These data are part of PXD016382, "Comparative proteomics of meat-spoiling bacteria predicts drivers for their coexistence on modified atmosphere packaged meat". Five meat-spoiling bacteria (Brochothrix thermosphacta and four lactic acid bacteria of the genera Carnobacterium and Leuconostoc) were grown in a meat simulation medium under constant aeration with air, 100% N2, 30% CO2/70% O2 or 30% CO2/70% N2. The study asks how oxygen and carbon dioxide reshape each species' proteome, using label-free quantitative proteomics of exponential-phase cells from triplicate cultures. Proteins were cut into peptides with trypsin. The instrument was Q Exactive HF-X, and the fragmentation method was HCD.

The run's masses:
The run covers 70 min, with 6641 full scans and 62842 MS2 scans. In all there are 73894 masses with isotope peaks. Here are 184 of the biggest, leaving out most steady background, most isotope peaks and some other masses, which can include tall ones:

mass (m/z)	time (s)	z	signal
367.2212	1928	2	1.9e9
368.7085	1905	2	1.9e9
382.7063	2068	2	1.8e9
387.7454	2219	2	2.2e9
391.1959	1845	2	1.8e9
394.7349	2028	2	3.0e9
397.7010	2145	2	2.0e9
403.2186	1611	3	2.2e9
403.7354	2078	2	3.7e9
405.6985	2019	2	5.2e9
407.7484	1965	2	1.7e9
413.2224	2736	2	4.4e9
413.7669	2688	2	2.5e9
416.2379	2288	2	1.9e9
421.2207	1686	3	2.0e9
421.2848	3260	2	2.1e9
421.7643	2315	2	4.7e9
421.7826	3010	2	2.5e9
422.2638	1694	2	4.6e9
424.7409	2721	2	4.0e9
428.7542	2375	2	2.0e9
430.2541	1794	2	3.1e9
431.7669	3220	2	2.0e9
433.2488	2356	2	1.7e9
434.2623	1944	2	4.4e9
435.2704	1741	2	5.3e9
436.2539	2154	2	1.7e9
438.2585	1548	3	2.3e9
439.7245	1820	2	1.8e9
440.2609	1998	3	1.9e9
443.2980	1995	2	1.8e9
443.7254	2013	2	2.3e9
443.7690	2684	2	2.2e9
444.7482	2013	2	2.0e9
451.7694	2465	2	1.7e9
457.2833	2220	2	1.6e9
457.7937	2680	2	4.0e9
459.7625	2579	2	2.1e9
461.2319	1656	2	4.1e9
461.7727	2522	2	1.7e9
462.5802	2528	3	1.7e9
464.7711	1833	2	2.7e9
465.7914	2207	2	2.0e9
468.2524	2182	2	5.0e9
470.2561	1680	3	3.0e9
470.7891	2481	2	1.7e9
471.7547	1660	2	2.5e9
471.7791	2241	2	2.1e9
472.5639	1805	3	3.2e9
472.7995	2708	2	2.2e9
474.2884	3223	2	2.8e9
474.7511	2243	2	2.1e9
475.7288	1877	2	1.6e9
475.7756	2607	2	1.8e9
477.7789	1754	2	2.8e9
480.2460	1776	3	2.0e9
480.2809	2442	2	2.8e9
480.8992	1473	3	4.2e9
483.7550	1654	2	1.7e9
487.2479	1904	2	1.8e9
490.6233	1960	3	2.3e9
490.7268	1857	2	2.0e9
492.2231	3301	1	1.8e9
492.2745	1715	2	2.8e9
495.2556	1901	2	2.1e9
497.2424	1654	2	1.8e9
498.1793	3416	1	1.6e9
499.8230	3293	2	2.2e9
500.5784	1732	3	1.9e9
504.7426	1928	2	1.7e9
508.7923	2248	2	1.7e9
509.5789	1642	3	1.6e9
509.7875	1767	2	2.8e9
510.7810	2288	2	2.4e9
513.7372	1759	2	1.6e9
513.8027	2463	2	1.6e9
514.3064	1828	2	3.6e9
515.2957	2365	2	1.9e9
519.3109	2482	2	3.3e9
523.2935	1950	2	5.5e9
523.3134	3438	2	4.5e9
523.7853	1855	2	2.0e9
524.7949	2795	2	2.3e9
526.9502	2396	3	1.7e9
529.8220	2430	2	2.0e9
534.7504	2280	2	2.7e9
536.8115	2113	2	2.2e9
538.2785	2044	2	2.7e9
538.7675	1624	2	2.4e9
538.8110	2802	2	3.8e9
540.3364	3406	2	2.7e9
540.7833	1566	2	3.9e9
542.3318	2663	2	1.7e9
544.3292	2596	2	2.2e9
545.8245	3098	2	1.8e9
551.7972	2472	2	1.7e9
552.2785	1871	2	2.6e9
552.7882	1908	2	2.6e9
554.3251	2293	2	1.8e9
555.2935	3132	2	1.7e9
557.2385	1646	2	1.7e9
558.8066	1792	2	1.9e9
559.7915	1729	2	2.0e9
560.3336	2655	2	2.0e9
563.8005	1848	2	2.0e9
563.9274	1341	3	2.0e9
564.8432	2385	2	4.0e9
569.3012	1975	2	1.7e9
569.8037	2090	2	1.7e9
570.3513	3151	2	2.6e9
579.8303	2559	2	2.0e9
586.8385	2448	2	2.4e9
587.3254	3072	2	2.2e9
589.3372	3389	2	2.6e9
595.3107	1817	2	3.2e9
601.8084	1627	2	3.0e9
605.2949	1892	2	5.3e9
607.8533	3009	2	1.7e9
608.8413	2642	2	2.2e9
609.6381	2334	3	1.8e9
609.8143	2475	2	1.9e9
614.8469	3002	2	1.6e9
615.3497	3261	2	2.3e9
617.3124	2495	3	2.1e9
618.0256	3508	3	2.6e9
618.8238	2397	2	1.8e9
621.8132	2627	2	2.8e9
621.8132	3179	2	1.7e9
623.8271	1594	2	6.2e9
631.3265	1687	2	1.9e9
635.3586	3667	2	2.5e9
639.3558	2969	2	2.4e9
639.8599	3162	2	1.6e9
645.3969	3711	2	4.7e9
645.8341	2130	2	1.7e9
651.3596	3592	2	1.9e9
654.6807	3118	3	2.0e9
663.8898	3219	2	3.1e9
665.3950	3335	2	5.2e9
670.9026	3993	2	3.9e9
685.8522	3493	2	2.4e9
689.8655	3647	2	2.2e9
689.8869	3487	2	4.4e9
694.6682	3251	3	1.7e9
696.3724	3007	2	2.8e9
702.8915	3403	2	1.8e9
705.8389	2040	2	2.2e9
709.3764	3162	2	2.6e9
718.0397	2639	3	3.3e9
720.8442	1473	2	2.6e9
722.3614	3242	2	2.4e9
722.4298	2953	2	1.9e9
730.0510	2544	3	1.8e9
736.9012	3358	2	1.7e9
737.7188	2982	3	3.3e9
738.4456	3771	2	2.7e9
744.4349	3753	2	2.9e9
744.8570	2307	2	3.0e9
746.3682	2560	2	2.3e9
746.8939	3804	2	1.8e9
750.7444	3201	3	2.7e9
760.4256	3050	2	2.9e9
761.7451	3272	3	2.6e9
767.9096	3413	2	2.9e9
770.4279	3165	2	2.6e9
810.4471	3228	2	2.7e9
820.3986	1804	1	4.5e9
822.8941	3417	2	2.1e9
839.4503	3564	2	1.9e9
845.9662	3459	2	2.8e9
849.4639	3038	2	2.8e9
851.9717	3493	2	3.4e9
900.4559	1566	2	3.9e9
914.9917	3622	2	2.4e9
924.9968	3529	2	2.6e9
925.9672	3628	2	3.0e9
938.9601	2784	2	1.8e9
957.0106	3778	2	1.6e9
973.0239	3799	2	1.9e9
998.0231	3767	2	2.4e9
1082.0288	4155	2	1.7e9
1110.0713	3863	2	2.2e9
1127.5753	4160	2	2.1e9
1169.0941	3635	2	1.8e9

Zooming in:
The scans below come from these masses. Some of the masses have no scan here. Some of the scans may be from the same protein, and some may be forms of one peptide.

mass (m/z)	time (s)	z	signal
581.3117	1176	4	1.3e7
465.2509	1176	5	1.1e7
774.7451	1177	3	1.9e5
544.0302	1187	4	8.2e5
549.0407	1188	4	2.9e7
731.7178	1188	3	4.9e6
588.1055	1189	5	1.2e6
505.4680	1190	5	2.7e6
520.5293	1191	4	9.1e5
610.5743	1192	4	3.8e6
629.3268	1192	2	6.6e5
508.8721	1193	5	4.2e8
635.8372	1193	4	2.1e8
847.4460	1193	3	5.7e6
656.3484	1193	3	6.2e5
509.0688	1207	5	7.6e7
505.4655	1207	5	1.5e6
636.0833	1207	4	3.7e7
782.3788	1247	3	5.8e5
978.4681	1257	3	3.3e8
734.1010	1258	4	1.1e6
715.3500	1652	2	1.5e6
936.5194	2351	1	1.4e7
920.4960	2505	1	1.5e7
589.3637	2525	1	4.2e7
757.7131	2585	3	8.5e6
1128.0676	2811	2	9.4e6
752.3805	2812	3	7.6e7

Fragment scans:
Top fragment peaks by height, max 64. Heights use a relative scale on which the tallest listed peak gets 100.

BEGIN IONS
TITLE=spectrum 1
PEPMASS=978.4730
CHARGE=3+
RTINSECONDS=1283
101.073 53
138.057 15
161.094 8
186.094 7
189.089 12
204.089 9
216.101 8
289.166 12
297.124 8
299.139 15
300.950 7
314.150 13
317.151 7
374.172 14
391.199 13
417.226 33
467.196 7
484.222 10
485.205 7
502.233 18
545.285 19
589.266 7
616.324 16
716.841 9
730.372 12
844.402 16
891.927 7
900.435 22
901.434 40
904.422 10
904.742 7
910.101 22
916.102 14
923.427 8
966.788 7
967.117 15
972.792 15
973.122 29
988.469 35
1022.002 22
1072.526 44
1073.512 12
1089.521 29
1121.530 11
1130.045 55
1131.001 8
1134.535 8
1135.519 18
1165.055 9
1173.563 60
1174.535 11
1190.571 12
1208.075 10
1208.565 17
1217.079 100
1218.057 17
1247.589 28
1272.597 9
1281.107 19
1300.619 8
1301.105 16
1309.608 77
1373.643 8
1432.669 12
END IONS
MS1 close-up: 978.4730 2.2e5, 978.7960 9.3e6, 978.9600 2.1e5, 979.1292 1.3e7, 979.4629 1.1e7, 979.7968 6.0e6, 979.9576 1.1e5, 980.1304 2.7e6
Matches: {"TSQGQSSNTSRPAAQGQGTTSGNNAQGANR": 0.90}
Protein: Translation initiation factor IF-2 (infB, A0AAW9JZQ6)
Ion assignments:
- immonium Q, 101.073
- a2, 161.094
- b2, 189.089
- SQ internal, 216.101
- y2, 289.166
- b3-H2O, 299.139
- QGQ internal, 314.150
- b3, 317.151
- b4, 374.172
- y4, 417.226
- b5-H2O, 484.222
- b5-NH3, 485.205
- b5, 502.233
- y5, 545.285
- b6, 589.266
- y6, 616.324
- y15^2+, 716.841
- y7, 730.372
- y19-NH3^2+, 891.927
- y19^2+, 900.435
- y9, 901.434
- precursor-NH3^3+, 972.792
- precursor-NH3^3+ isotope, 973.122
- y10, 988.469
- y21^2+, 1022.002
- y22^2+, 1072.526
- y11, 1089.521
- b11, 1134.535
- y12, 1190.571
- y25-NH3^2+, 1208.075
- y13, 1247.589
- y27-NH3^2+, 1300.619
- y15, 1432.669

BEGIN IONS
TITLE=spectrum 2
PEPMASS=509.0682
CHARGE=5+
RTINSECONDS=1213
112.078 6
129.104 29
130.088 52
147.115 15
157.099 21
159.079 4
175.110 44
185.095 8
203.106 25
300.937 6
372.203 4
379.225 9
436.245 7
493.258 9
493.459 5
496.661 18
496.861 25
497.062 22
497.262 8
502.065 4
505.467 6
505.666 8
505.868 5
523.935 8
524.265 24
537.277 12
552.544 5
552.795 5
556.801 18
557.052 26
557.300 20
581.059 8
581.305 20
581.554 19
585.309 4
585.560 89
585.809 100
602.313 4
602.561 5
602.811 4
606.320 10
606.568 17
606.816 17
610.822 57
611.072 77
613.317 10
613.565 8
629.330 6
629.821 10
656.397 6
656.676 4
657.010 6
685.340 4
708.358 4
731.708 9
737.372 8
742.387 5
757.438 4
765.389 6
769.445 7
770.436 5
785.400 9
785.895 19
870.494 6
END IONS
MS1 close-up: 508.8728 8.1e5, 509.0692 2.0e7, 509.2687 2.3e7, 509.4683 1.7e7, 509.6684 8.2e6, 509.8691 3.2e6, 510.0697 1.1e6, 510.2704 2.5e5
Matches: {"TTNTRPATKPSQGQSN[+0.9840]NTNRPAAK": 0.60, "TTNTRPATKPSQGQSNN[+0.9840]TNRPAAK": 0.25, "something unlisted": 0.15}
Localization is not certain.
Protein: Translation initiation factor IF-2 (infB, A0AAW9JZQ6)
Ion assignments for the leading candidate:
- y1-H2O, 129.104
- y1-NH3, 130.088
- y1, 147.115
- a2, 175.110
- b2-H2O, 185.095
- b2, 203.106
- NTR internal, 372.203
- y7^2+, 379.225
- y8^2+, 436.245
- precursor-H2O^5+, 505.467
- precursor-NH3^5+, 505.666
- precursor-NH3^5+ isotope, 505.868
- y15^3+, 524.265
- y10^2+, 537.277
- y12^2+, 629.821
- y6, 656.397
- y19^3+, 656.676
- y19^3+ isotope, 657.010
- y13-NH3^2+, 685.340
- y14^2+, 737.372
- b7, 742.387
- y7, 757.438
- y15^2+, 785.895

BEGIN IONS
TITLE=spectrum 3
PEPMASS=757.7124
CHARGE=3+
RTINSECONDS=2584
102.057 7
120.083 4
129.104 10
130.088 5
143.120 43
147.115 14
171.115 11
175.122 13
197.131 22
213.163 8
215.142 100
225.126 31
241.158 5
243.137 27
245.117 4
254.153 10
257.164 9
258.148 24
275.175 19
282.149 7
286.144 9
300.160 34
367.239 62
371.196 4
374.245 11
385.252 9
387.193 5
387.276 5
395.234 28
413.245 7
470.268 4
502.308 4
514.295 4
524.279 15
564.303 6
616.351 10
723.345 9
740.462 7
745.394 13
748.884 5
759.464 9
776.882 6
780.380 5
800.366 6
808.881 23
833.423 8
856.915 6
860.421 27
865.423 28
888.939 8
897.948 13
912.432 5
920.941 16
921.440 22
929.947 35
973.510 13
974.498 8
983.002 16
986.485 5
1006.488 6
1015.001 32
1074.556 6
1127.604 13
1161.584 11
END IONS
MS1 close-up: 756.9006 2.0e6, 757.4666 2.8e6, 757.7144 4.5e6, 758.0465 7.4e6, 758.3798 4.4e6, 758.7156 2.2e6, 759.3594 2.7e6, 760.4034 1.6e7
Matches: {"ELGIELGNHM[+15.9949]STIDENQVQK": 0.99}
Protein: Translation initiation factor IF-2 (infB, A0AAW9JZQ6)
Ion assignments:
- a1, 102.057
- y1-H2O, 129.104
- y1-NH3, 130.088
- LG-CO internal, 143.120
- y1, 147.115
- LG internal, 171.115
- a2, 215.142
- b2-H2O, 225.126
- b2, 243.137
- y2-H2O, 257.164
- y2-NH3, 258.148
- y2, 275.175
- b3-H2O, 282.149
- b3, 300.160
- y3, 374.245
- a4, 385.252
- b4-H2O, 395.234
- b4, 413.245
- y4, 502.308
- b5-H2O, 524.279
- y5, 616.351
- y12^2+, 723.345
- y6, 745.394
- y14-CH4SO^2+, 776.882
- y14-NH3^2+, 800.366
- y14^2+, 808.881
- y15-CH4SO^2+, 833.423
- y15-NH3^2+, 856.915
- y7, 860.421
- y15^2+, 865.423
- y16-CH4SO^2+, 897.948
- y16-H2O^2+, 920.941
- y16-NH3^2+, 921.440
- y16^2+, 929.947
- y8, 973.510
- y18-CH4SO^2+, 983.002
- y17^2+, 986.485
- y18-NH3^2+, 1006.488
- y18^2+, 1015.001
- y9, 1074.556
- y10, 1161.584

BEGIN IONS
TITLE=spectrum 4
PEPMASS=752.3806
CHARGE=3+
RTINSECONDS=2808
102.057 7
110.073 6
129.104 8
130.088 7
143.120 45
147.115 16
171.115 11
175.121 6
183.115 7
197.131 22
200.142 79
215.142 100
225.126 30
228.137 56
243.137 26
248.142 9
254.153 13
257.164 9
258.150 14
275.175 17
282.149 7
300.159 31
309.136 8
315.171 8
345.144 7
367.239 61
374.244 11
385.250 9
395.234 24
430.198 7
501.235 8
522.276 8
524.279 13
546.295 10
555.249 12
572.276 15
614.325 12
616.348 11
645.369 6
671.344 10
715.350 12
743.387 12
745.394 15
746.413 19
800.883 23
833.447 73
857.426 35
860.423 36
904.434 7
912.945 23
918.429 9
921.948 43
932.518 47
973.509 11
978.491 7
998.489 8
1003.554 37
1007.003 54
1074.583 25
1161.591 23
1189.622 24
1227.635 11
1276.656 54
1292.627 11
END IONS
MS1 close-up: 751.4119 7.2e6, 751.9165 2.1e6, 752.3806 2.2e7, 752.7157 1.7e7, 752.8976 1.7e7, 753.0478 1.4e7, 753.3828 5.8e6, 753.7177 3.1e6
Compared with scan 3, the neutral mass is about 16.00 Da lighter. Shared peaks include that scan's y1, y2, y3, y5, y6, y7, y8 and y10. Shifted by that mass, divided by the ion's charge: that scan's y12^2+ to 715.350, y14^2+ to 800.883, y15^2+ to 857.426, y16^2+ to 921.948, y17^2+ to 978.491.
Matches: {"ELGIELGNHMSTIDENQVQK": 0.99}
Protein: Translation initiation factor IF-2 (infB, A0AAW9JZQ6)
Ion assignments:
- a1, 102.057
- immonium H, 110.073
- y1-H2O, 129.104
- y1-NH3, 130.088
- LG-CO internal, 143.120
- y1, 147.115
- LG internal, 171.115
- a2, 215.142
- b2-H2O, 225.126
- b2, 243.137
- y2-H2O, 257.164
- y2-NH3, 258.150
- y2, 275.175
- b3-H2O, 282.149
- b3, 300.159
- GNH internal, 309.136
- y3, 374.244
- b4-H2O, 395.234
- b5-H2O, 524.279
- y5, 616.348
- y12^2+, 715.350
- y6, 745.394
- y14^2+, 800.883
- y15^2+, 857.426
- y7, 860.423
- y16-H2O^2+, 912.945
- y16^2+, 921.948
- y8, 973.509
- y17^2+, 978.491
- y18-NH3^2+, 998.489
- y18^2+, 1007.003
- y10, 1161.591
- y11, 1292.627
Apparently also in the isolation window: NLSDAAVSTVEIER, 2+, precursor 752.40. Ions: y1 175.121, b2 228.137, b3 315.171, b4 430.198, b5 501.235, y4 546.295, b6 572.276, y5 645.369, b7 671.344, y6 746.413, y7 833.447, y8 932.518, y9 1003.554, y11 1189.622, y12 1276.656

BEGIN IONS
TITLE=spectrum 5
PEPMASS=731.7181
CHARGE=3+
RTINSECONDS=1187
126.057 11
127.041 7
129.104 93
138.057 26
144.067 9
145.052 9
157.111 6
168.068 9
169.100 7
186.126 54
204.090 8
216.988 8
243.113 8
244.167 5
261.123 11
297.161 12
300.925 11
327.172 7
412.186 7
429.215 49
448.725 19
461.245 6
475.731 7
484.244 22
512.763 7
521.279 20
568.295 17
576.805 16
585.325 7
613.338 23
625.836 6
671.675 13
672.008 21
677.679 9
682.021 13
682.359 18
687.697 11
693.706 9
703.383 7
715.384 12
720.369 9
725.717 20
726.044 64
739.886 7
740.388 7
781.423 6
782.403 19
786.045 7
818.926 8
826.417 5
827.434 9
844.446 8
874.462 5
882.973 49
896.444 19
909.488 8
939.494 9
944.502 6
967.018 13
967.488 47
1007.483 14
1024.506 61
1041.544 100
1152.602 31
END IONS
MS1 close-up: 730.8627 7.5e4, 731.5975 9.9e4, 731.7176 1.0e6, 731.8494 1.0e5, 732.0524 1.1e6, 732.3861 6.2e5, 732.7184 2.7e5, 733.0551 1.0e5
Matches: {"RPAQSGGQNAGKPTQTGKPAQN": 0.90}
Protein: Translation initiation factor IF-2 (infB, A0AAW9JZQ6)
Ion assignments:
- PA internal, 169.100
- GK internal, 186.126
- y2-H2O, 243.113
- y2, 261.123
- PAQ internal, 297.161
- PTQ internal, 327.172
- y4-NH3, 412.186
- y4, 429.215
- b9^2+, 448.725
- b10-NH3^2+, 475.731
- b10^2+, 484.244
- y10-NH3^2+, 512.763
- y10^2+, 521.279
- b12-NH3^2+, 568.295
- b12^2+, 576.805
- y11^2+, 585.325
- PTQTGK internal, 613.338
- y7, 715.384
- precursor-H2O^3+, 725.717
- precursor-NH3^3+, 726.044
- b15^2+, 739.886
- b15^2+ isotope, 740.388
- b8, 782.403
- b17^2+, 818.926
- y8-NH3, 826.417
- y17^2+, 827.434
- b18-NH3^2+, 874.462
- b18^2+, 882.973
- b9, 896.444
- a10, 939.494
- y9, 944.502
- b20^2+, 967.018
- b10, 967.488
- b11-NH3, 1007.483
- b11, 1024.506
- y10, 1041.544
- b12, 1152.602

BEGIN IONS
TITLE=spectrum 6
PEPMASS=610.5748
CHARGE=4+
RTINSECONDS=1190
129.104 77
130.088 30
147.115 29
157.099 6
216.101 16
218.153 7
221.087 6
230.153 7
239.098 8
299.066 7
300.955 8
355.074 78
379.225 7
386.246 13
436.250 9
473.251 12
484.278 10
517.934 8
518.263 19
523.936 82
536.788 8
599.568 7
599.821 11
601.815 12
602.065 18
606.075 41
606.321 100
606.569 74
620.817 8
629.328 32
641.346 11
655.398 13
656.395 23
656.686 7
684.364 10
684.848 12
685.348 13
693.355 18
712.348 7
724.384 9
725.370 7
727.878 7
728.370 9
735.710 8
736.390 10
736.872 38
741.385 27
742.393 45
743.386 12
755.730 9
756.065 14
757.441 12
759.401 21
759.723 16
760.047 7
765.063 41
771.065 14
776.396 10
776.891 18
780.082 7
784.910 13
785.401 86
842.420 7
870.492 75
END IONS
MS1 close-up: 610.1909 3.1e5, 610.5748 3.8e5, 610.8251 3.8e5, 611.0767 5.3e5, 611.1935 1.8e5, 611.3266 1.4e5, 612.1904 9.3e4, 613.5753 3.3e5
Matches: {"TNTRPATKPSQGQSNNTNRPAAK": 0.99}
Protein: Translation initiation factor IF-2 (infB, A0AAW9JZQ6)
Ion assignments:
- y1-H2O, 129.104
- y1-NH3, 130.088
- y1, 147.115
- b2, 216.101
- y2, 218.153
- TK internal, 230.153
- y7^2+, 379.225
- y4, 386.246
- y8^2+, 436.250
- b4, 473.251
- b9^2+, 484.278
- y15^3+, 523.936
- y10^2+, 536.788
- precursor-H2O^4+, 606.075
- precursor-NH3^4+, 606.321
- precursor-NH3^4+ isotope, 606.569
- y12-NH3^2+, 620.817
- y12^2+, 629.328
- b6, 641.346
- y6, 656.395
- b13^2+, 684.364
- y13-NH3^2+, 684.848
- b19^3+, 685.348
- y13^2+, 693.355
- b7-H2O, 724.384
- b7-NH3, 725.370
- b14^2+, 727.878
- y14-NH3^2+, 728.370
- y14^2+, 736.872
- b21^3+, 741.385
- b7, 742.393
- y7, 757.441
- b22^3+, 765.063
- y15-H2O^2+, 776.396
- y15-NH3^2+, 776.891
- y22^3+, 780.082
- b15^2+, 784.910
- y15^2+, 785.401
- b8, 870.492

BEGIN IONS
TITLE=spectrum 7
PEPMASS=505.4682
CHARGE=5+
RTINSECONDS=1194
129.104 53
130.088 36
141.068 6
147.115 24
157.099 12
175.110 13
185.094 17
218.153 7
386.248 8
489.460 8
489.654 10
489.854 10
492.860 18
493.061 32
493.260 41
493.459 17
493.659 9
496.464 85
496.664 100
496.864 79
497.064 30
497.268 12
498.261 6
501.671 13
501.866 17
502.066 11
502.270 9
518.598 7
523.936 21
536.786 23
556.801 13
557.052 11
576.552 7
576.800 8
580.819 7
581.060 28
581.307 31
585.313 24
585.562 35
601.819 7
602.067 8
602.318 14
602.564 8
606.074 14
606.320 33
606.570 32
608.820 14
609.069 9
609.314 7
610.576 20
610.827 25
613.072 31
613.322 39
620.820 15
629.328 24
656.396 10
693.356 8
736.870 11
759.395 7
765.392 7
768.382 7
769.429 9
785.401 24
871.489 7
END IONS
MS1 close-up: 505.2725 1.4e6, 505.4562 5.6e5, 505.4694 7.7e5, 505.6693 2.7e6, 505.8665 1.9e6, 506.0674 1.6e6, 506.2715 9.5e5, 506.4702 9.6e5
Matches: none found

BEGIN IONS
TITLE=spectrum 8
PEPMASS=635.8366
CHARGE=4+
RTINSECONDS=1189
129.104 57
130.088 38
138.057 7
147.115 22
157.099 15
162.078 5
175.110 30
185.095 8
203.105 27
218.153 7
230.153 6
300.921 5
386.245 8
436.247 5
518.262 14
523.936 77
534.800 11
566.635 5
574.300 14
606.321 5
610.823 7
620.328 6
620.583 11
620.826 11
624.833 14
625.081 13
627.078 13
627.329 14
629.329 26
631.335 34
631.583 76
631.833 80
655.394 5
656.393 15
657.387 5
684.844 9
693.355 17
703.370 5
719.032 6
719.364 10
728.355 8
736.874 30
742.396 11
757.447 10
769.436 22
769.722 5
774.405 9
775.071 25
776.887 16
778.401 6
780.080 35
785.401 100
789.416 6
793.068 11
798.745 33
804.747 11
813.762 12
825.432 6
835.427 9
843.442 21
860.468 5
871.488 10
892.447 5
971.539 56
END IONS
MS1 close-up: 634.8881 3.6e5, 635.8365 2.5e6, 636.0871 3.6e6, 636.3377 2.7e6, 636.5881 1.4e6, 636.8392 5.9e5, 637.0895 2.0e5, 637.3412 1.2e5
Against scan 6, this peptide measures about 101.05 Da heavier. The two peak together, so the shorter may have broken off the longer in the ion source. Shared peaks include scan 6's y7, y8^2+, y12^2+, y13^2+, y14^2+, y15^2+, y15^3+ and y22^3+. Moved by the same mass, divided by the ion's charge: scan 6's b4 to 574.300 (b5 here), b6 to 742.396 (b7 here), b7 to 843.442 (b8 here), b8 to 971.539 (b9 here), b9^2+ to 534.800 (b10^2+ here).
Matches: {"TTNTRPATKPSQGQSNNTNRPAAK": 0.99}
Protein: Translation initiation factor IF-2 (infB, A0AAW9JZQ6)
Ion assignments:
- y1-H2O, 129.104
- y1-NH3, 130.088
- y1, 147.115
- a2, 175.110
- b2-H2O, 185.095
- b2, 203.105
- y2, 218.153
- TK internal, 230.153
- y4, 386.245
- y8^2+, 436.247
- y15^3+, 523.936
- b10^2+, 534.800
- y16^3+, 566.635
- b5, 574.300
- y12^2+, 629.329
- precursor-H2O^4+, 631.335
- precursor-NH3^4+, 631.583
- precursor-NH3^4+ isotope, 631.833
- y6, 656.393
- y13-NH3^2+, 684.844
- y13^2+, 693.355
- b20^3+, 719.032
- b20^3+ isotope, 719.364
- y14-NH3^2+, 728.355
- y14^2+, 736.874
- b7, 742.396
- y7, 757.447
- b22^3+, 775.071
- y15-NH3^2+, 776.887
- b15^2+, 778.401
- y22^3+, 780.080
- y15^2+, 785.401
- b23^3+, 798.745
- y23^3+, 813.762
- b8-H2O, 825.432
- b16^2+, 835.427
- b8, 843.442
- y8, 871.488
- b17^2+, 892.447
- b9, 971.539

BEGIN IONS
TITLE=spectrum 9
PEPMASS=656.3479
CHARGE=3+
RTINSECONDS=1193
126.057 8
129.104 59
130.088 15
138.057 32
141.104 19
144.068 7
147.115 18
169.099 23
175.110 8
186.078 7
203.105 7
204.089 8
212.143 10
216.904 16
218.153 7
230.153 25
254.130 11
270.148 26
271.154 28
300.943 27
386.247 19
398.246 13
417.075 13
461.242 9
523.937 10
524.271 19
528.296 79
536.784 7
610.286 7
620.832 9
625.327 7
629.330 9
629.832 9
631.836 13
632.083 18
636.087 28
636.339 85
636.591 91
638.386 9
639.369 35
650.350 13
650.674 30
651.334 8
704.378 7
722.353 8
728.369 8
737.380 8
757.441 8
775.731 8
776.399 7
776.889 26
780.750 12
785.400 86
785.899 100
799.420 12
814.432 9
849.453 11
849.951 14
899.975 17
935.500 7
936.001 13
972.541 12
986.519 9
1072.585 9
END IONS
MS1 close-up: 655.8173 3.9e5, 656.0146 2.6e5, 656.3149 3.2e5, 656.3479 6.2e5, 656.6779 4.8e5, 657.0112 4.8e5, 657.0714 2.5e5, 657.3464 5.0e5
Against scan 6, the neutral mass is about 472.25 Da lighter. Shared peaks include scan 6's y1, y2, y4, y7, y10^2+, y12^2+ and y15^2+. Shifted by that mass: scan 6's b6 to 169.099 (b2 here), b7 to 270.148 (b3 here), b8 to 398.246 (b4 here).
Matches: {"PATKPSQGQSNNTNRPAAK": 0.99}
Protein: Translation initiation factor IF-2 (infB, A0AAW9JZQ6)
Ion assignments:
- y1-H2O, 129.104
- y1-NH3, 130.088
- a2, 141.104
- y1, 147.115
- b2, 169.099
- y2, 218.153
- b3, 270.148
- y4, 386.247
- b4, 398.246
- y10^2+, 536.784
- y12^2+, 629.330
- y12^2+ isotope, 629.832
- y6-NH3, 639.369
- precursor-H2O^3+, 650.350
- precursor-NH3^3+, 650.674
- y14-NH3^2+, 728.369
- y7, 757.441
- y15-H2O^2+, 776.399
- y15-NH3^2+, 776.889
- y15^2+, 785.400
- y15^2+ isotope, 785.899
- y16^2+, 849.453
- y16^2+ isotope, 849.951
- y17^2+, 899.975
- y18^2+, 935.500
- y18^2+ isotope, 936.001

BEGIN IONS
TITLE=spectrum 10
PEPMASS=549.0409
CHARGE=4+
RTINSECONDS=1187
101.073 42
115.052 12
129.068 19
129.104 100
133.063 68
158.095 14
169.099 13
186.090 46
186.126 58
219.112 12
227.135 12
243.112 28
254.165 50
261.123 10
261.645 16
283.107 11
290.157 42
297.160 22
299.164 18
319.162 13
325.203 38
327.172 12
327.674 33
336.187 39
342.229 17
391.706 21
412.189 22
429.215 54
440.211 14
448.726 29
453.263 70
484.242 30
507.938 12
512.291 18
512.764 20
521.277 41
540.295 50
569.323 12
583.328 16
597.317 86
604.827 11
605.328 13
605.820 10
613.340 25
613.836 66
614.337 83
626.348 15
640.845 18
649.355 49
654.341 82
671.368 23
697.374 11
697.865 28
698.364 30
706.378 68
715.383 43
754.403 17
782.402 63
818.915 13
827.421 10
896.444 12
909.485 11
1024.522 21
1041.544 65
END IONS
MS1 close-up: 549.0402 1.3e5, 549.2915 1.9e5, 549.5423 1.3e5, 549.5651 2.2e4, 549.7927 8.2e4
Same neutral mass as scan 5, at another charge and at about the same time. The peaks in common include that scan's b9^2+, b10^2+, b17^2+, y2, y4, y7, y10 and y10^2+.
Matches: {"RPAQSGGQNAGKPTQTGKPAQN": 0.99}
Protein: Translation initiation factor IF-2 (infB, A0AAW9JZQ6)
Ion assignments:
- immonium Q, 101.073
- y1-H2O, 115.052
- AG internal, 129.068
- y1, 133.063
- GQ-CO internal, 158.095
- PA internal, 169.099
- GQ internal, 186.090
- GK internal, 186.126
- b4^2+, 227.135
- y2-H2O, 243.112
- b2, 254.165
- y2, 261.123
- b5-H2O^2+, 261.645
- b6-H2O^2+, 290.157
- PAQ internal, 297.160
- b6^2+, 299.164
- b7-NH3^2+, 319.162
- b3, 325.203
- PTQ internal, 327.172
- b7^2+, 327.674
- b8^2+, 391.706
- y4-NH3, 412.189
- y4, 429.215
- b9-NH3^2+, 440.211
- b9^2+, 448.726
- b4, 453.263
- b10^2+, 484.242
- y10-NH3^2+, 512.764
- y10^2+, 521.277
- b5, 540.295
- a6, 569.323
- b6, 597.317
- y12-H2O^2+, 604.827
- y12-NH3^2+, 605.328
- PTQTGK internal, 613.340
- y12^2+, 613.836
- y6, 614.337
- a7, 626.348
- y13-NH3^2+, 640.845
- y13^2+, 649.355
- b7, 654.341
- y7-H2O, 697.374
- y14-NH3^2+, 697.865
- y14-NH3^2+ isotope, 698.364
- y14^2+, 706.378
- y7, 715.383
- a8, 754.403
- b8, 782.402
- b17^2+, 818.915
- b9, 896.444
- y10-NH3, 1024.522
- y10, 1041.544

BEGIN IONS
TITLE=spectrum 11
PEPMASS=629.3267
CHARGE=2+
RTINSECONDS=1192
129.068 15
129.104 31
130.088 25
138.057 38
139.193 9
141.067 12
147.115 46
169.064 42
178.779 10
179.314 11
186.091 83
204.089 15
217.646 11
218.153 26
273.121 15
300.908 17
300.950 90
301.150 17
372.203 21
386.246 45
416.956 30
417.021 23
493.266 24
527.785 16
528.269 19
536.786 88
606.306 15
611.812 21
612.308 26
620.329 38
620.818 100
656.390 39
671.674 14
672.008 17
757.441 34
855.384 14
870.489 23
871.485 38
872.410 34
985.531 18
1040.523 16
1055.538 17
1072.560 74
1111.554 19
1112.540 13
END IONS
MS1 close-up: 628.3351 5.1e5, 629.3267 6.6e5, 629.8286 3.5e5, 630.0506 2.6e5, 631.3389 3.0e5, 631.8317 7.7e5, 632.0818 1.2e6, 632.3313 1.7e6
Compared with scan 9, the neutral mass is about 709.38 Da lighter. The two peak together, so the shorter may have broken off the longer in the ion source. Shared peaks include scan 9's y1, y2, y4, y7 and y10^2+.
Matches: {"GQSNNTNRPAAK": 0.99}
Protein: Translation initiation factor IF-2 (infB, A0AAW9JZQ6)
Ion assignments:
- y1-H2O, 129.104
- y1-NH3, 130.088
- y1, 147.115
- b2-NH3, 169.064
- b2, 186.091
- y2, 218.153
- b3, 273.121
- TNR internal, 372.203
- y4, 386.246
- y9^2+, 493.266
- y10-H2O^2+, 527.785
- y10-NH3^2+, 528.269
- y10^2+, 536.786
- precursor-NH3^2+, 620.818
- y6, 656.390
- y7, 757.441
- b8-NH3, 855.384
- y8, 871.485
- b8, 872.410
- y9, 985.531
- y10-NH3, 1055.538
- y10, 1072.560

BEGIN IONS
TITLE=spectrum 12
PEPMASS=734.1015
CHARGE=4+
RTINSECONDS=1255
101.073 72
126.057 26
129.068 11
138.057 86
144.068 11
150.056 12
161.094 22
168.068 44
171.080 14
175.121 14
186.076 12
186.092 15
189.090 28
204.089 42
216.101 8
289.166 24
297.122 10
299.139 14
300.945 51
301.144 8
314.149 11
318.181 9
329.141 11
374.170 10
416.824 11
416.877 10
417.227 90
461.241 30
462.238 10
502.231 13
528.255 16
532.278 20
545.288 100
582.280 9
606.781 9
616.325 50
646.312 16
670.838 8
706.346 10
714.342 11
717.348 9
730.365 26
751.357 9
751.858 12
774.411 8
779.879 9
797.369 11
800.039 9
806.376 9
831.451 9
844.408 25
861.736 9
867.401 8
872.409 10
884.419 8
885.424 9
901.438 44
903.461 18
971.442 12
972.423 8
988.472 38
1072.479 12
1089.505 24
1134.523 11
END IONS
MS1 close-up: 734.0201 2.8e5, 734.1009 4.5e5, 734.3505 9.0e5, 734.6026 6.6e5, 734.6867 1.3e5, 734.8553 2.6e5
The same neutral mass as scan 1, at another charge and at about the same time. The peaks in common include that scan's y2, y4, y5, y6, y7, y9, y10 and y11.
Matches: {"TSQGQSSNTSRPAAQGQGTTSGNNAQGANR": 0.99}
Protein: Translation initiation factor IF-2 (infB, A0AAW9JZQ6)
Ion assignments:
- immonium Q, 101.073
- GA internal, 129.068
- a2, 161.094
- b2-H2O, 171.080
- y1, 175.121
- b2, 189.090
- SQ internal, 216.101
- y2, 289.166
- b3-H2O, 299.139
- QGQ internal, 314.149
- b4, 374.170
- y4, 417.227
- b5, 502.231
- y5-NH3, 528.255
- y5, 545.288
- y6, 616.325
- y7, 730.365
- b15^2+, 751.357
- b15^2+ isotope, 751.858
- b16^2+, 779.879
- y8, 844.408
- b18^2+, 872.409
- y9-NH3, 884.419
- y9-NH3 isotope, 885.424
- y9, 901.438
- y10-NH3, 971.442
- y10, 988.472
- y11-NH3, 1072.479
- y11, 1089.505
- b11, 1134.523

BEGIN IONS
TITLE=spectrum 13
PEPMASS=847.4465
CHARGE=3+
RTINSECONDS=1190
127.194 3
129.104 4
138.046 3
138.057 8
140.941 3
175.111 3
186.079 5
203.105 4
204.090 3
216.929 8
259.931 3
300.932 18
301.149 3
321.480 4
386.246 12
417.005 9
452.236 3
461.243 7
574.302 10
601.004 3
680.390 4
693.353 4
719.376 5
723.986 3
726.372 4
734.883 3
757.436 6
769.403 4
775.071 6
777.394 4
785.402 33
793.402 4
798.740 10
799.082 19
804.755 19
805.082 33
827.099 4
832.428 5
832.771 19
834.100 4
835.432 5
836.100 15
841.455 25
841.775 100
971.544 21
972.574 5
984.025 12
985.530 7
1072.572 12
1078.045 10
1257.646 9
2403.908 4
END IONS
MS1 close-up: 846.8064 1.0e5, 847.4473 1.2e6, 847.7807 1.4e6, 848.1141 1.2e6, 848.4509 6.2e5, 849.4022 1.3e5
Same neutral mass as scan 8, in a different charge state and at about the same time. Recurring here: that scan's b2, b5, b9, b16^2+, y4, y7, y13^2+ and y15^2+.
Matches: {"TTNTRPATKPSQGQSNNTNRPAAK": 0.90}
Protein: Translation initiation factor IF-2 (infB, A0AAW9JZQ6)
Ion assignments:
- y1-H2O, 129.104
- a2, 175.111
- b2, 203.105
- y4, 386.246
- b5, 574.302
- y13^2+, 693.353
- b14-NH3^2+, 726.372
- b14^2+, 734.883
- y7, 757.436
- b15-H2O^2+, 769.403
- y15^2+, 785.402
- b16^2+, 835.432
- precursor-H2O^3+, 841.455
- precursor-NH3^3+, 841.775
- b9, 971.544
- y19^2+, 984.025
- y9, 985.530
- y10, 1072.572
- b20^2+, 1078.045
- y12, 1257.646

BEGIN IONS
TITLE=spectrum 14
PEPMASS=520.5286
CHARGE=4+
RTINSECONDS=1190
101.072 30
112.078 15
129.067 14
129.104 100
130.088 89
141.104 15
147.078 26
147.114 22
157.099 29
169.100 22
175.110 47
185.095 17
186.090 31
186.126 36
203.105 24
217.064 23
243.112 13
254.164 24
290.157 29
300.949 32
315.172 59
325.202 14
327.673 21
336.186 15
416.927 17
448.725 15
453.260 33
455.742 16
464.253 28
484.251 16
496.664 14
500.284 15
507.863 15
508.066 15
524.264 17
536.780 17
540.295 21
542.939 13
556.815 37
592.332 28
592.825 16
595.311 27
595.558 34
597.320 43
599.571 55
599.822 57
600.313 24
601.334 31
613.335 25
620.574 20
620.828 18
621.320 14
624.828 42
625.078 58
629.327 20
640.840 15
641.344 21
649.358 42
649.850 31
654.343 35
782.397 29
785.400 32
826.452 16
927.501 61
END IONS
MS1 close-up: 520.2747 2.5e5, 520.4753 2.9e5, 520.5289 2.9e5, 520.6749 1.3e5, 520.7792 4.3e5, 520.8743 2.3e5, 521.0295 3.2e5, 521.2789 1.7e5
Compared with scan 5, this peptide measures about 114.05 Da lighter. The peaks in common include that scan's b8, b9^2+ and b10^2+. Moved by the same mass, divided by the ion's charge: that scan's y2 to 147.078 (y1 here), y4 to 315.172 (y3 here), y7 to 601.334 (y6 here), y10 to 927.501 (y9 here), y10^2+ to 464.253 (y9^2+ here).
Matches: {"RPAQSGGQNAGKPTQTGKPAQ": 0.99}
Protein: Translation initiation factor IF-2 (infB, A0AAW9JZQ6)
Ion assignments:
- immonium Q, 101.072
- y1-H2O, 129.067
- y1, 147.078
- GGQ internal, 243.112
- b2, 254.164
- b6-H2O^2+, 290.157
- y3, 315.172
- b3, 325.202
- b7^2+, 327.673
- b9^2+, 448.725
- b4, 453.260
- y9-NH3^2+, 455.742
- y9^2+, 464.253
- b10^2+, 484.251
- y5, 500.284
- b5, 540.295
- y17^3+, 542.939
- y11^2+, 556.815
- y12^2+, 592.332
- b6, 597.320
- y6, 601.334
- PTQTGK internal, 613.335
- b19^3+, 621.320
- y13-NH3^2+, 640.840
- y13-NH3^2+ isotope, 641.344
- y13^2+, 649.358
- b7, 654.343
- b8, 782.397
- y9, 927.501

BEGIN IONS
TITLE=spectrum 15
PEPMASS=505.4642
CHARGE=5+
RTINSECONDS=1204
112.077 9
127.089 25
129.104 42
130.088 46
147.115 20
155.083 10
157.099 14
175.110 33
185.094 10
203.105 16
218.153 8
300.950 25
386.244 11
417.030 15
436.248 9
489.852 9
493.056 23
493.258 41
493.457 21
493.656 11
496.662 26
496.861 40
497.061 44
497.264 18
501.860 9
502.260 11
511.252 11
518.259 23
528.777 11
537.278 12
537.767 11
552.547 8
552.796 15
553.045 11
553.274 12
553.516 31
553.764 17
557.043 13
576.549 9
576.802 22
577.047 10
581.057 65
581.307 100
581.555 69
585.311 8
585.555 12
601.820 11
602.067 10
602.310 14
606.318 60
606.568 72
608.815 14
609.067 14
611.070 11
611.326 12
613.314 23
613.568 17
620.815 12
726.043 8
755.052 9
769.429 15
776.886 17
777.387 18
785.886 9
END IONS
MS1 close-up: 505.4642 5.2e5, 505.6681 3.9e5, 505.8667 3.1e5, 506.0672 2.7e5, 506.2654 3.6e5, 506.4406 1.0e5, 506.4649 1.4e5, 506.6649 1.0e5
Matches: {"TTNTRPATKPSQGQSN[-17.0265]NTNRPAAK": 0.15, "TTNTRPATKPSQGQ[-17.0265]SNNTNRPAAK": 0.10, "TTNTRPATKPSQGQSNN[-17.0265]TNRPAAK": 0.05, "TTNTRPATKPSQGQSNNTN[-17.0265]RPAAK": 0.05, "something unlisted": 0.65}
Localization is not certain.
Protein: Translation initiation factor IF-2 (infB, A0AAW9JZQ6), if the peptide is right
Ion assignments for the leading candidate:
- y1-H2O, 129.104
- y1-NH3, 130.088
- y1, 147.115
- a2, 175.110
- b2-H2O, 185.094
- b2, 203.105
- y2, 218.153
- y4, 386.244
- y8^2+, 436.248
- precursor-H2O^5+, 501.860
- y15^3+, 518.259
- y12^2+, 620.815
- y15^2+, 776.886
- y15^2+ isotope, 777.387

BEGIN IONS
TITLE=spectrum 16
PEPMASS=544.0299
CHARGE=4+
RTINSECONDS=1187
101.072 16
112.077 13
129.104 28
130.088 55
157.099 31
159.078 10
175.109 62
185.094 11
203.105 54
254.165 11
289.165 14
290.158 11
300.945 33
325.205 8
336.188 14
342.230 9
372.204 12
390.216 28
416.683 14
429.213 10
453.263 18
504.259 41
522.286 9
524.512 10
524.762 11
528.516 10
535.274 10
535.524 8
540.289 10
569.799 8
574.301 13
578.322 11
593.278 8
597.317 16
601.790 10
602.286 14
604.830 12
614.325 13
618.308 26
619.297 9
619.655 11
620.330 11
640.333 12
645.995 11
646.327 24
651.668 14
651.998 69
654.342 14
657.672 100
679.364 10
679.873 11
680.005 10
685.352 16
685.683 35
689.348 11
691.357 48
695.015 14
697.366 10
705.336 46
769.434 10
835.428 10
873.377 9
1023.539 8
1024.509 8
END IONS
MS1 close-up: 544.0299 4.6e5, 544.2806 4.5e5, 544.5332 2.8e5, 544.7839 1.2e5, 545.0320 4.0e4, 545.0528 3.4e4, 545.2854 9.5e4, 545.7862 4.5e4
Relative to scan 8, the neutral mass is about 367.23 Da lighter. Shared peaks include scan 8's b2, b5 and b16^2+. Shifted by that mass, divided by the ion's charge: scan 8's y6 to 289.165 (y2 here), y7 to 390.216 (y3 here), y8 to 504.259 (y4 here), y15^2+ to 601.790 (y11^2+ here), y22^3+ to 657.672 (y18^3+ here).
Matches: {"TTNTRPATKPSQGQSNNTNR": 0.90}
Protein: Translation initiation factor IF-2 (infB, A0AAW9JZQ6)
Ion assignments:
- immonium Q, 101.072
- a2, 175.109
- b2-H2O, 185.094
- b2, 203.105
- y2, 289.165
- RPA internal, 325.205
- y3-H2O, 372.204
- y3, 390.216
- y4, 504.259
- b11-NH3^2+, 569.799
- b5, 574.301
- b11^2+, 578.322
- y11-NH3^2+, 593.278
- y11^2+, 601.790
- y11^2+ isotope, 602.286
- y5, 618.308
- y17^3+, 619.655
- y18^3+, 657.672
- y19^3+, 691.357
- y6, 705.336
- b16^2+, 835.428

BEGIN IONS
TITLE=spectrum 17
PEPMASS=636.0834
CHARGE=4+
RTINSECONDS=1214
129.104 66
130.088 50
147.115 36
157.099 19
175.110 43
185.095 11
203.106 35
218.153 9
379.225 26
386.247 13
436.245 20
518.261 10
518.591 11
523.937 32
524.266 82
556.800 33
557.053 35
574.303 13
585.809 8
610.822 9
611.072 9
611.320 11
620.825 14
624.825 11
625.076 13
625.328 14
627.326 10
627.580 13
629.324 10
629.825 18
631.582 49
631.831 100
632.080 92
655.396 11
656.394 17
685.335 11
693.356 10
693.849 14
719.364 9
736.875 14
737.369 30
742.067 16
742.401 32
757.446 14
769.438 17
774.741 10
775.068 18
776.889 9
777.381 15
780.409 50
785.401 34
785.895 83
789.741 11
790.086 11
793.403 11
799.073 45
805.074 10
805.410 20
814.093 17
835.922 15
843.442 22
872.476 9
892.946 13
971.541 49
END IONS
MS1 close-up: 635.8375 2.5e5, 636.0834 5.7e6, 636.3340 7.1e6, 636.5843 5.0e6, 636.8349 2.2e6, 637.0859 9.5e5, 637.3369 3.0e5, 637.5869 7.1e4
Matches: {"TTNTRPATKPSQGQSNN[+0.9840]TNRPAAK": 0.45, "TTNTRPATKPSQGQSN[+0.9840]NTNRPAAK": 0.40, "TTNTRPATKPSQGQ[+0.9840]SNNTNRPAAK": 0.05}
Localization is not certain.
Protein: Translation initiation factor IF-2 (infB, A0AAW9JZQ6)
Ion assignments for the leading candidate:
- y1-H2O, 129.104
- y1-NH3, 130.088
- y1, 147.115
- a2, 175.110
- b2-H2O, 185.095
- b2, 203.106
- y2, 218.153
- y7^2+, 379.225
- y4, 386.247
- y15^3+, 524.266
- b5, 574.303
- y23^4+, 610.822
- y23^4+ isotope, 611.072
- y23^4+ 2nd isotope, 611.320
- y12^2+, 629.825
- precursor-H2O^4+, 631.582
- precursor-NH3^4+, 631.831
- precursor-NH3^4+ isotope, 632.080
- y6, 656.394
- y13-NH3^2+, 685.335
- y13^2+, 693.849
- b20^3+, 719.364
- y14^2+, 737.369
- b7, 742.401
- y7, 757.446
- y15-H2O^2+, 776.889
- y15-NH3^2+, 777.381
- y22^3+, 780.409
- y15^2+, 785.895
- b23^3+, 799.073
- y23^3+, 814.093
- b8, 843.442
- y8, 872.476
- b17^2+, 892.946
- b9, 971.541

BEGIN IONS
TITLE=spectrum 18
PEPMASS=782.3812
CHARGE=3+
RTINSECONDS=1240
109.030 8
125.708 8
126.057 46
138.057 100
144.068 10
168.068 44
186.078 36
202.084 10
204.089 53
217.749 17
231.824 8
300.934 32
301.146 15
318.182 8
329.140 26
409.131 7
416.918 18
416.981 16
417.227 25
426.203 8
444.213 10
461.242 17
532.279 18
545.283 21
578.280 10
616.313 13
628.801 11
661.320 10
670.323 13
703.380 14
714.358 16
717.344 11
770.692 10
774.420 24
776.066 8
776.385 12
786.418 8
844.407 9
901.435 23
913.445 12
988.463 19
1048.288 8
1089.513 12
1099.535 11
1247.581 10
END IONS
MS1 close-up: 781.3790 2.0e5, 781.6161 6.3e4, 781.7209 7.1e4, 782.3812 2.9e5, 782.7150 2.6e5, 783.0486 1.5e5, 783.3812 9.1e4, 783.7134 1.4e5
Against scan 12, the neutral mass is about 588.26 Da lighter. Shared peaks include scan 12's y4, y5, y6, y8, y9, y10 and y11. Shifted by that mass, divided by the ion's charge: that scan's b18^2+ to 578.280 (b12^2+ here).
Matches: {"SNTSRPAAQGQGTTSGNNAQGANR": 0.99}
Protein: Translation initiation factor IF-2 (infB, A0AAW9JZQ6)
Ion assignments:
- b2, 202.084
- y4, 417.227
- y5, 545.283
- b12^2+, 578.280
- y6, 616.313
- b13^2+, 628.801
- b14-H2O^2+, 670.323
- b7, 714.358
- y8, 844.407
- y9, 901.435
- b9, 913.445
- y10, 988.463
- y11, 1089.513
- y13, 1247.581

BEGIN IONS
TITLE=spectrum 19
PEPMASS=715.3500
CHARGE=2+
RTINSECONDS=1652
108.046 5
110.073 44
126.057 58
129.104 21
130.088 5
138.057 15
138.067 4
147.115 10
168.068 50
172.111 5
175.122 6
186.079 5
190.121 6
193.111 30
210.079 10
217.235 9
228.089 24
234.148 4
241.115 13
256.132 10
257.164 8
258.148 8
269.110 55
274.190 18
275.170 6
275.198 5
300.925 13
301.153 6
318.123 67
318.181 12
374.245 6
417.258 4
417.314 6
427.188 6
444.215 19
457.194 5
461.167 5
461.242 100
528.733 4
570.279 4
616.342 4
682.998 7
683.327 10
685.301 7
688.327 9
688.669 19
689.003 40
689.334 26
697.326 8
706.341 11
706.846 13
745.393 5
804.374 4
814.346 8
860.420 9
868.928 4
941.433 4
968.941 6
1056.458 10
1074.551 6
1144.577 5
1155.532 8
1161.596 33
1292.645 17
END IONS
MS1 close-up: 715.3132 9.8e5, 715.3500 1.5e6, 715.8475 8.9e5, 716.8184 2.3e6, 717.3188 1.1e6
Relative to scan 4, this peptide measures about 825.43 Da lighter. Recurring here: scan 4's y1, y2, y3, y5, y6, y7, y10 and y11.
Matches: {"HMSTIDENQVQK": 0.99}
Protein: Translation initiation factor IF-2 (infB, A0AAW9JZQ6)
Ion assignments:
- immonium H, 110.073
- y1-H2O, 129.104
- y1-NH3, 130.088
- y1, 147.115
- a2, 241.115
- y2-H2O, 257.164
- y2-NH3, 258.148
- b2, 269.110
- y2, 275.170
- y3, 374.245
- b4, 457.194
- b9^2+, 528.733
- b5, 570.279
- y5, 616.342
- b6, 685.301
- precursor-H2O^2+, 706.341
- precursor-NH3^2+, 706.846
- y6, 745.393
- b7, 814.346
- y7, 860.420
- b9, 1056.458
- y9, 1074.551
- y10-NH3, 1144.577
- b10, 1155.532
- y10, 1161.596
- y11, 1292.645

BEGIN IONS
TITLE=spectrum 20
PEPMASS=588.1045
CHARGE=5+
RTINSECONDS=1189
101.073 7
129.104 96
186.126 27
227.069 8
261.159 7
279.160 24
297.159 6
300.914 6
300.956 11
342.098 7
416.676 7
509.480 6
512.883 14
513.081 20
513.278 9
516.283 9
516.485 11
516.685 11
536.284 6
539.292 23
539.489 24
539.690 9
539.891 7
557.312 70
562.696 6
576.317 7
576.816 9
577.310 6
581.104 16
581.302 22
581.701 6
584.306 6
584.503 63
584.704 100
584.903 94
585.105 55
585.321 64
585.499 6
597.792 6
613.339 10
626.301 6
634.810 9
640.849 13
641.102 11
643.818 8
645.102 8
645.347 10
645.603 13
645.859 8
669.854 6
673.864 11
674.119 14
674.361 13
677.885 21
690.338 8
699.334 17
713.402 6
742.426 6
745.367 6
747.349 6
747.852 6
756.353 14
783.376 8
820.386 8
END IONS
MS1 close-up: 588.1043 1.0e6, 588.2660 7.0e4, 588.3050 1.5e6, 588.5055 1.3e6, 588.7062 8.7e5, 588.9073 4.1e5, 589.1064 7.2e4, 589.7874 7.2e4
Matches: {"EDN[+0.9840]QKRPAQSGGQNAGKPTQTGKPAQNK": 0.55, "EDNQKRPAQSGGQ[+0.9840]NAGKPTQTGKPAQNK": 0.15, "EDNQKRPAQSGGQN[+0.9840]AGKPTQTGKPAQNK": 0.10, "something unlisted": 0.20}
Localization is not certain.
Protein: Translation initiation factor IF-2 (infB, A0AAW9JZQ6), if the peptide is right
Ion assignments for the leading candidate:
- immonium Q, 101.073
- y1-H2O, 129.104
- b2-H2O, 227.069
- y2, 261.159
- y5^2+, 279.160
- PAQ internal, 297.159
- b3-H2O, 342.098
- y25^5+, 516.283
- y25^5+ isotope, 516.485
- y25^5+ 2nd isotope, 516.685
- y26^5+, 539.292
- y26^5+ isotope, 539.489
- y26^5+ 2nd isotope, 539.690
- y26^5+ 3rd isotope, 539.891
- y5, 557.312
- y11-H2O^2+, 576.317
- y11-NH3^2+, 576.816
- precursor-H2O^5+, 584.503
- precursor-NH3^5+, 584.704
- precursor-NH3^5+ isotope, 584.903
- precursor-NH3^5+ 2nd isotope, 585.105
- y11^2+, 585.321
- b11-H2O^2+, 597.792
- PTQTGK internal, 613.339
- b12-H2O^2+, 626.301
- y13^2+, 677.885
- b13^2+, 699.334
- y14^2+, 713.402
- y7, 742.426
- b14-H2O^2+, 747.349
- b14-H2O^2+ isotope, 747.852
- b14^2+, 756.353
- b16^2+, 820.386

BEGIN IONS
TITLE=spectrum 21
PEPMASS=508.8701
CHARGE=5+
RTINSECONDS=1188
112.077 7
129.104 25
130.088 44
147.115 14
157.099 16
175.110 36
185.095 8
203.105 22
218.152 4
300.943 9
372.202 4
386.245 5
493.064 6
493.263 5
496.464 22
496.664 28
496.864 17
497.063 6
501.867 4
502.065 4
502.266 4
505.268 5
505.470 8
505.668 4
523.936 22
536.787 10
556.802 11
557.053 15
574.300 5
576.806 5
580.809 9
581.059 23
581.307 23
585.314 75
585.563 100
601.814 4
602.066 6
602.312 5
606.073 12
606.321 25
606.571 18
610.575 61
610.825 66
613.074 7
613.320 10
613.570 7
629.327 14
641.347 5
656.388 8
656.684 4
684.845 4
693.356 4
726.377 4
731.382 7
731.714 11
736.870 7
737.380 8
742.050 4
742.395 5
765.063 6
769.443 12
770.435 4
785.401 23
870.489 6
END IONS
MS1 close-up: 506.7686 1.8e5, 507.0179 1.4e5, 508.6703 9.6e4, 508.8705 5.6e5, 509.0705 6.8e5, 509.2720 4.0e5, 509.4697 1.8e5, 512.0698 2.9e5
The same neutral mass as scan 8, at another charge and at about the same time. The peaks in common include scan 8's y2, y4, y6, y12^2+, y13^2+, y14^2+, y15^2+ and y15^3+.
Matches: {"TTNTRPATKPSQGQSNNTNRPAAK": 0.99}
Protein: Translation initiation factor IF-2 (infB, A0AAW9JZQ6)
Ion assignments:
- y1-H2O, 129.104
- y1-NH3, 130.088
- y1, 147.115
- a2, 175.110
- b2-H2O, 185.095
- b2, 203.105
- y2, 218.152
- NTR internal, 372.202
- y4, 386.245
- y9^2+, 493.263
- precursor-H2O^5+, 505.268
- precursor-NH3^5+, 505.470
- precursor-NH3^5+ isotope, 505.668
- y15^3+, 523.936
- y10^2+, 536.787
- b5, 574.300
- y12^2+, 629.327
- y6, 656.388
- y13-NH3^2+, 684.845
- y13^2+, 693.356
- b14-NH3^2+, 726.377
- y14^2+, 736.870
- b7, 742.395
- y15^2+, 785.401

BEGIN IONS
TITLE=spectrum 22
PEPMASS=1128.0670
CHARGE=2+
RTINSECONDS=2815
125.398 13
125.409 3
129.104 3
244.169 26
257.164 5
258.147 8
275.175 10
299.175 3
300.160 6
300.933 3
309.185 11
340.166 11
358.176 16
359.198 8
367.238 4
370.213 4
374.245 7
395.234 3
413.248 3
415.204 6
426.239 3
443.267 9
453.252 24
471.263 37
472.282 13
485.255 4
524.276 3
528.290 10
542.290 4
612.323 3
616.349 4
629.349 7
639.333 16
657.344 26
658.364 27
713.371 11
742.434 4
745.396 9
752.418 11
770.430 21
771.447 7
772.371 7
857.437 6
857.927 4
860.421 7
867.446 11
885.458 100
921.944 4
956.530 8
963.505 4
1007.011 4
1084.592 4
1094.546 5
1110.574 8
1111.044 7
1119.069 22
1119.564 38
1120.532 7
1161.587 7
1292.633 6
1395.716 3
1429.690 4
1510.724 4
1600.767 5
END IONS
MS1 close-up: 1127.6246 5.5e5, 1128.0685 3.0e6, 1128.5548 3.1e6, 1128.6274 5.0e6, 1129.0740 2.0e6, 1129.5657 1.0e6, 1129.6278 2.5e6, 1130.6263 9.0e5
Same neutral mass as scan 4, at another charge and at about the same time. Shared peaks include that scan's y5, y6, y7, y10, y11, y15^2+, y16^2+ and y18^2+.
Matches: {"ELGIELGNHMSTIDENQVQK": 0.99}
Protein: Translation initiation factor IF-2 (infB, A0AAW9JZQ6)
Ion assignments:
- y1-H2O, 129.104
- y2-H2O, 257.164
- y2-NH3, 258.147
- y2, 275.175
- b3, 300.160
- y3, 374.245
- b4-H2O, 395.234
- b4, 413.248
- b5-H2O, 524.276
- b5, 542.290
- y5, 616.349
- y6, 745.396
- y13^2+, 772.371
- y15^2+, 857.437
- y7, 860.421
- y16^2+, 921.944
- b9, 963.505
- y18^2+, 1007.011
- b10, 1094.546
- precursor-H2O^2+, 1119.069
- precursor-NH3^2+, 1119.564
- y10, 1161.587
- y11, 1292.633
- b13, 1395.716
- y12, 1429.690
- b14, 1510.724
- y14, 1600.767

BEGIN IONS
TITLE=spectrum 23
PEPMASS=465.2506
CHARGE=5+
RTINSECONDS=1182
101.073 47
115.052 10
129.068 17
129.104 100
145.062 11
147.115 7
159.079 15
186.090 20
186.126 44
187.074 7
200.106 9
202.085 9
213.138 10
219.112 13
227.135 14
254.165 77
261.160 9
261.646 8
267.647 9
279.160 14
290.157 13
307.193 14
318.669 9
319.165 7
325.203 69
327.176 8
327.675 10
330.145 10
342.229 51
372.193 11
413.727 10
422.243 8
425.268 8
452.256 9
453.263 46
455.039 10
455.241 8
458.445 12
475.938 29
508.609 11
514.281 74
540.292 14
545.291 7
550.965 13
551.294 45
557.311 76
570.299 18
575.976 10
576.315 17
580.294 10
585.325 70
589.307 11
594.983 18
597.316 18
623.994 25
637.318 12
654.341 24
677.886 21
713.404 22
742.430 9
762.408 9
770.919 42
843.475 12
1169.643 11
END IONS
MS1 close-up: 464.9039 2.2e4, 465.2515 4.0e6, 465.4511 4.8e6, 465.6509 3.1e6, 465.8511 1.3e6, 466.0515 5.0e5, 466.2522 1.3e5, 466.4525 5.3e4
Against scan 10, the neutral mass is about 129.08 Da heavier. The peaks in common include that scan's b2, b3, b4, b4^2+, b5, b6, b7 and b7^2+. Shifted by that mass, divided by the ion's charge: scan 10's y14^2+ to 770.919 (y15^2+ here).
Matches: {"RPAQSGGQN[+0.9840]AGKPTQTGKPAQNK": 0.98}
Protein: Translation initiation factor IF-2 (infB, A0AAW9JZQ6)
Ion assignments:
- immonium Q, 101.073
- GG internal, 115.052
- AG internal, 129.068
- y1-H2O, 129.104
- SG internal, 145.062
- y1, 147.115
- TG internal, 159.079
- GQ internal, 186.090
- GK internal, 186.126
- N[+0.9840]A internal, 187.074
- AQ internal, 200.106
- SGG internal, 202.085
- b4^2+, 227.135
- b2, 254.165
- y2, 261.160
- b5-H2O^2+, 261.646
- y5^2+, 279.160
- b6-H2O^2+, 290.157
- b3-H2O, 307.193
- b7-H2O^2+, 318.669
- b3, 325.203
- b7^2+, 327.675
- QSGG internal, 330.145
- y3-NH3, 372.193
- y8-NH3^2+, 413.727
- y8^2+, 422.243
- a4, 425.268
- y13^3+, 452.256
- b4, 453.263
- y14^3+, 475.938
- y15^3+, 514.281
- b5, 540.292
- y5, 557.311
- y17^3+, 575.976
- y11-H2O^2+, 576.315
- b6-NH3, 580.294
- y11^2+, 585.325
- b18^3+, 589.307
- y18^3+, 594.983
- b6, 597.316
- y19^3+, 623.994
- b7-NH3, 637.318
- b7, 654.341
- y13^2+, 677.886
- y14^2+, 713.404
- y7, 742.430
- y15-NH3^2+, 762.408
- y15^2+, 770.919
- y8, 843.475
- y11, 1169.643

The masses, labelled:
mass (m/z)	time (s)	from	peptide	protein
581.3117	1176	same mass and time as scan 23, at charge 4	RPAQSGGQN[+0.9840]AGKPTQTGKPAQNK	infB
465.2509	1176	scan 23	RPAQSGGQN[+0.9840]AGKPTQTGKPAQNK	infB
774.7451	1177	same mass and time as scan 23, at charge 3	RPAQSGGQN[+0.9840]AGKPTQTGKPAQNK	infB
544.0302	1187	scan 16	TTNTRPATKPSQGQSNNTNR	infB
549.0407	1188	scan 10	RPAQSGGQNAGKPTQTGKPAQN	infB
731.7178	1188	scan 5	RPAQSGGQNAGKPTQTGKPAQN	infB
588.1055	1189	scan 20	EDN[+0.9840]QKRPAQSGGQNAGKPTQTGKPAQNK (uncertain)	infB, if the peptide is right
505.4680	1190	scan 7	unlabelled	-
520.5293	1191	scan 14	RPAQSGGQNAGKPTQTGKPAQ	infB
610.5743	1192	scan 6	TNTRPATKPSQGQSNNTNRPAAK	infB
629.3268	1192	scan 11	GQSNNTNRPAAK	infB
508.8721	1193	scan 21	TTNTRPATKPSQGQSNNTNRPAAK	infB
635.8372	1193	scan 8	TTNTRPATKPSQGQSNNTNRPAAK	infB
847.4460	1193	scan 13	TTNTRPATKPSQGQSNNTNRPAAK	infB
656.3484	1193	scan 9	PATKPSQGQSNNTNRPAAK	infB
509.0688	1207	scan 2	TTNTRPATKPSQGQSN[+0.9840]NTNRPAAK (site uncertain)	infB
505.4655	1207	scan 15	TTNTRPATKPSQGQSN[-17.0265]NTNRPAAK (only a guess)	infB, if the peptide is right
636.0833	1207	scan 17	TTNTRPATKPSQGQSNN[+0.9840]TNRPAAK (site uncertain)	infB
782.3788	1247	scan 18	SNTSRPAAQGQGTTSGNNAQGANR	infB
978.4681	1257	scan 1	TSQGQSSNTSRPAAQGQGTTSGNNAQGANR	infB
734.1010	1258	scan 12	TSQGQSSNTSRPAAQGQGTTSGNNAQGANR	infB
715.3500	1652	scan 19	HMSTIDENQVQK	infB
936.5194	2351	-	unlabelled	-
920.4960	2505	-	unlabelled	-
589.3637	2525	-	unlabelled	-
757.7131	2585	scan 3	ELGIELGNHM[+15.9949]STIDENQVQK	infB
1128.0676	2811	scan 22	ELGIELGNHMSTIDENQVQK	infB
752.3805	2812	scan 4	ELGIELGNHMSTIDENQVQK	infB

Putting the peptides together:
- Scans 1, 2, 3, 4, 5, 6, 8, 9, 10, 11, 12, 13, 14, 16, 17, 18, 19, 21, 22 and 23: 12 peptides of Translation initiation factor IF-2 (infB, A0AAW9JZQ6). These scans cover residues 26-45, 88-134 and 165-194 of its 825 residues. Scans 15 and 20 may belong here too.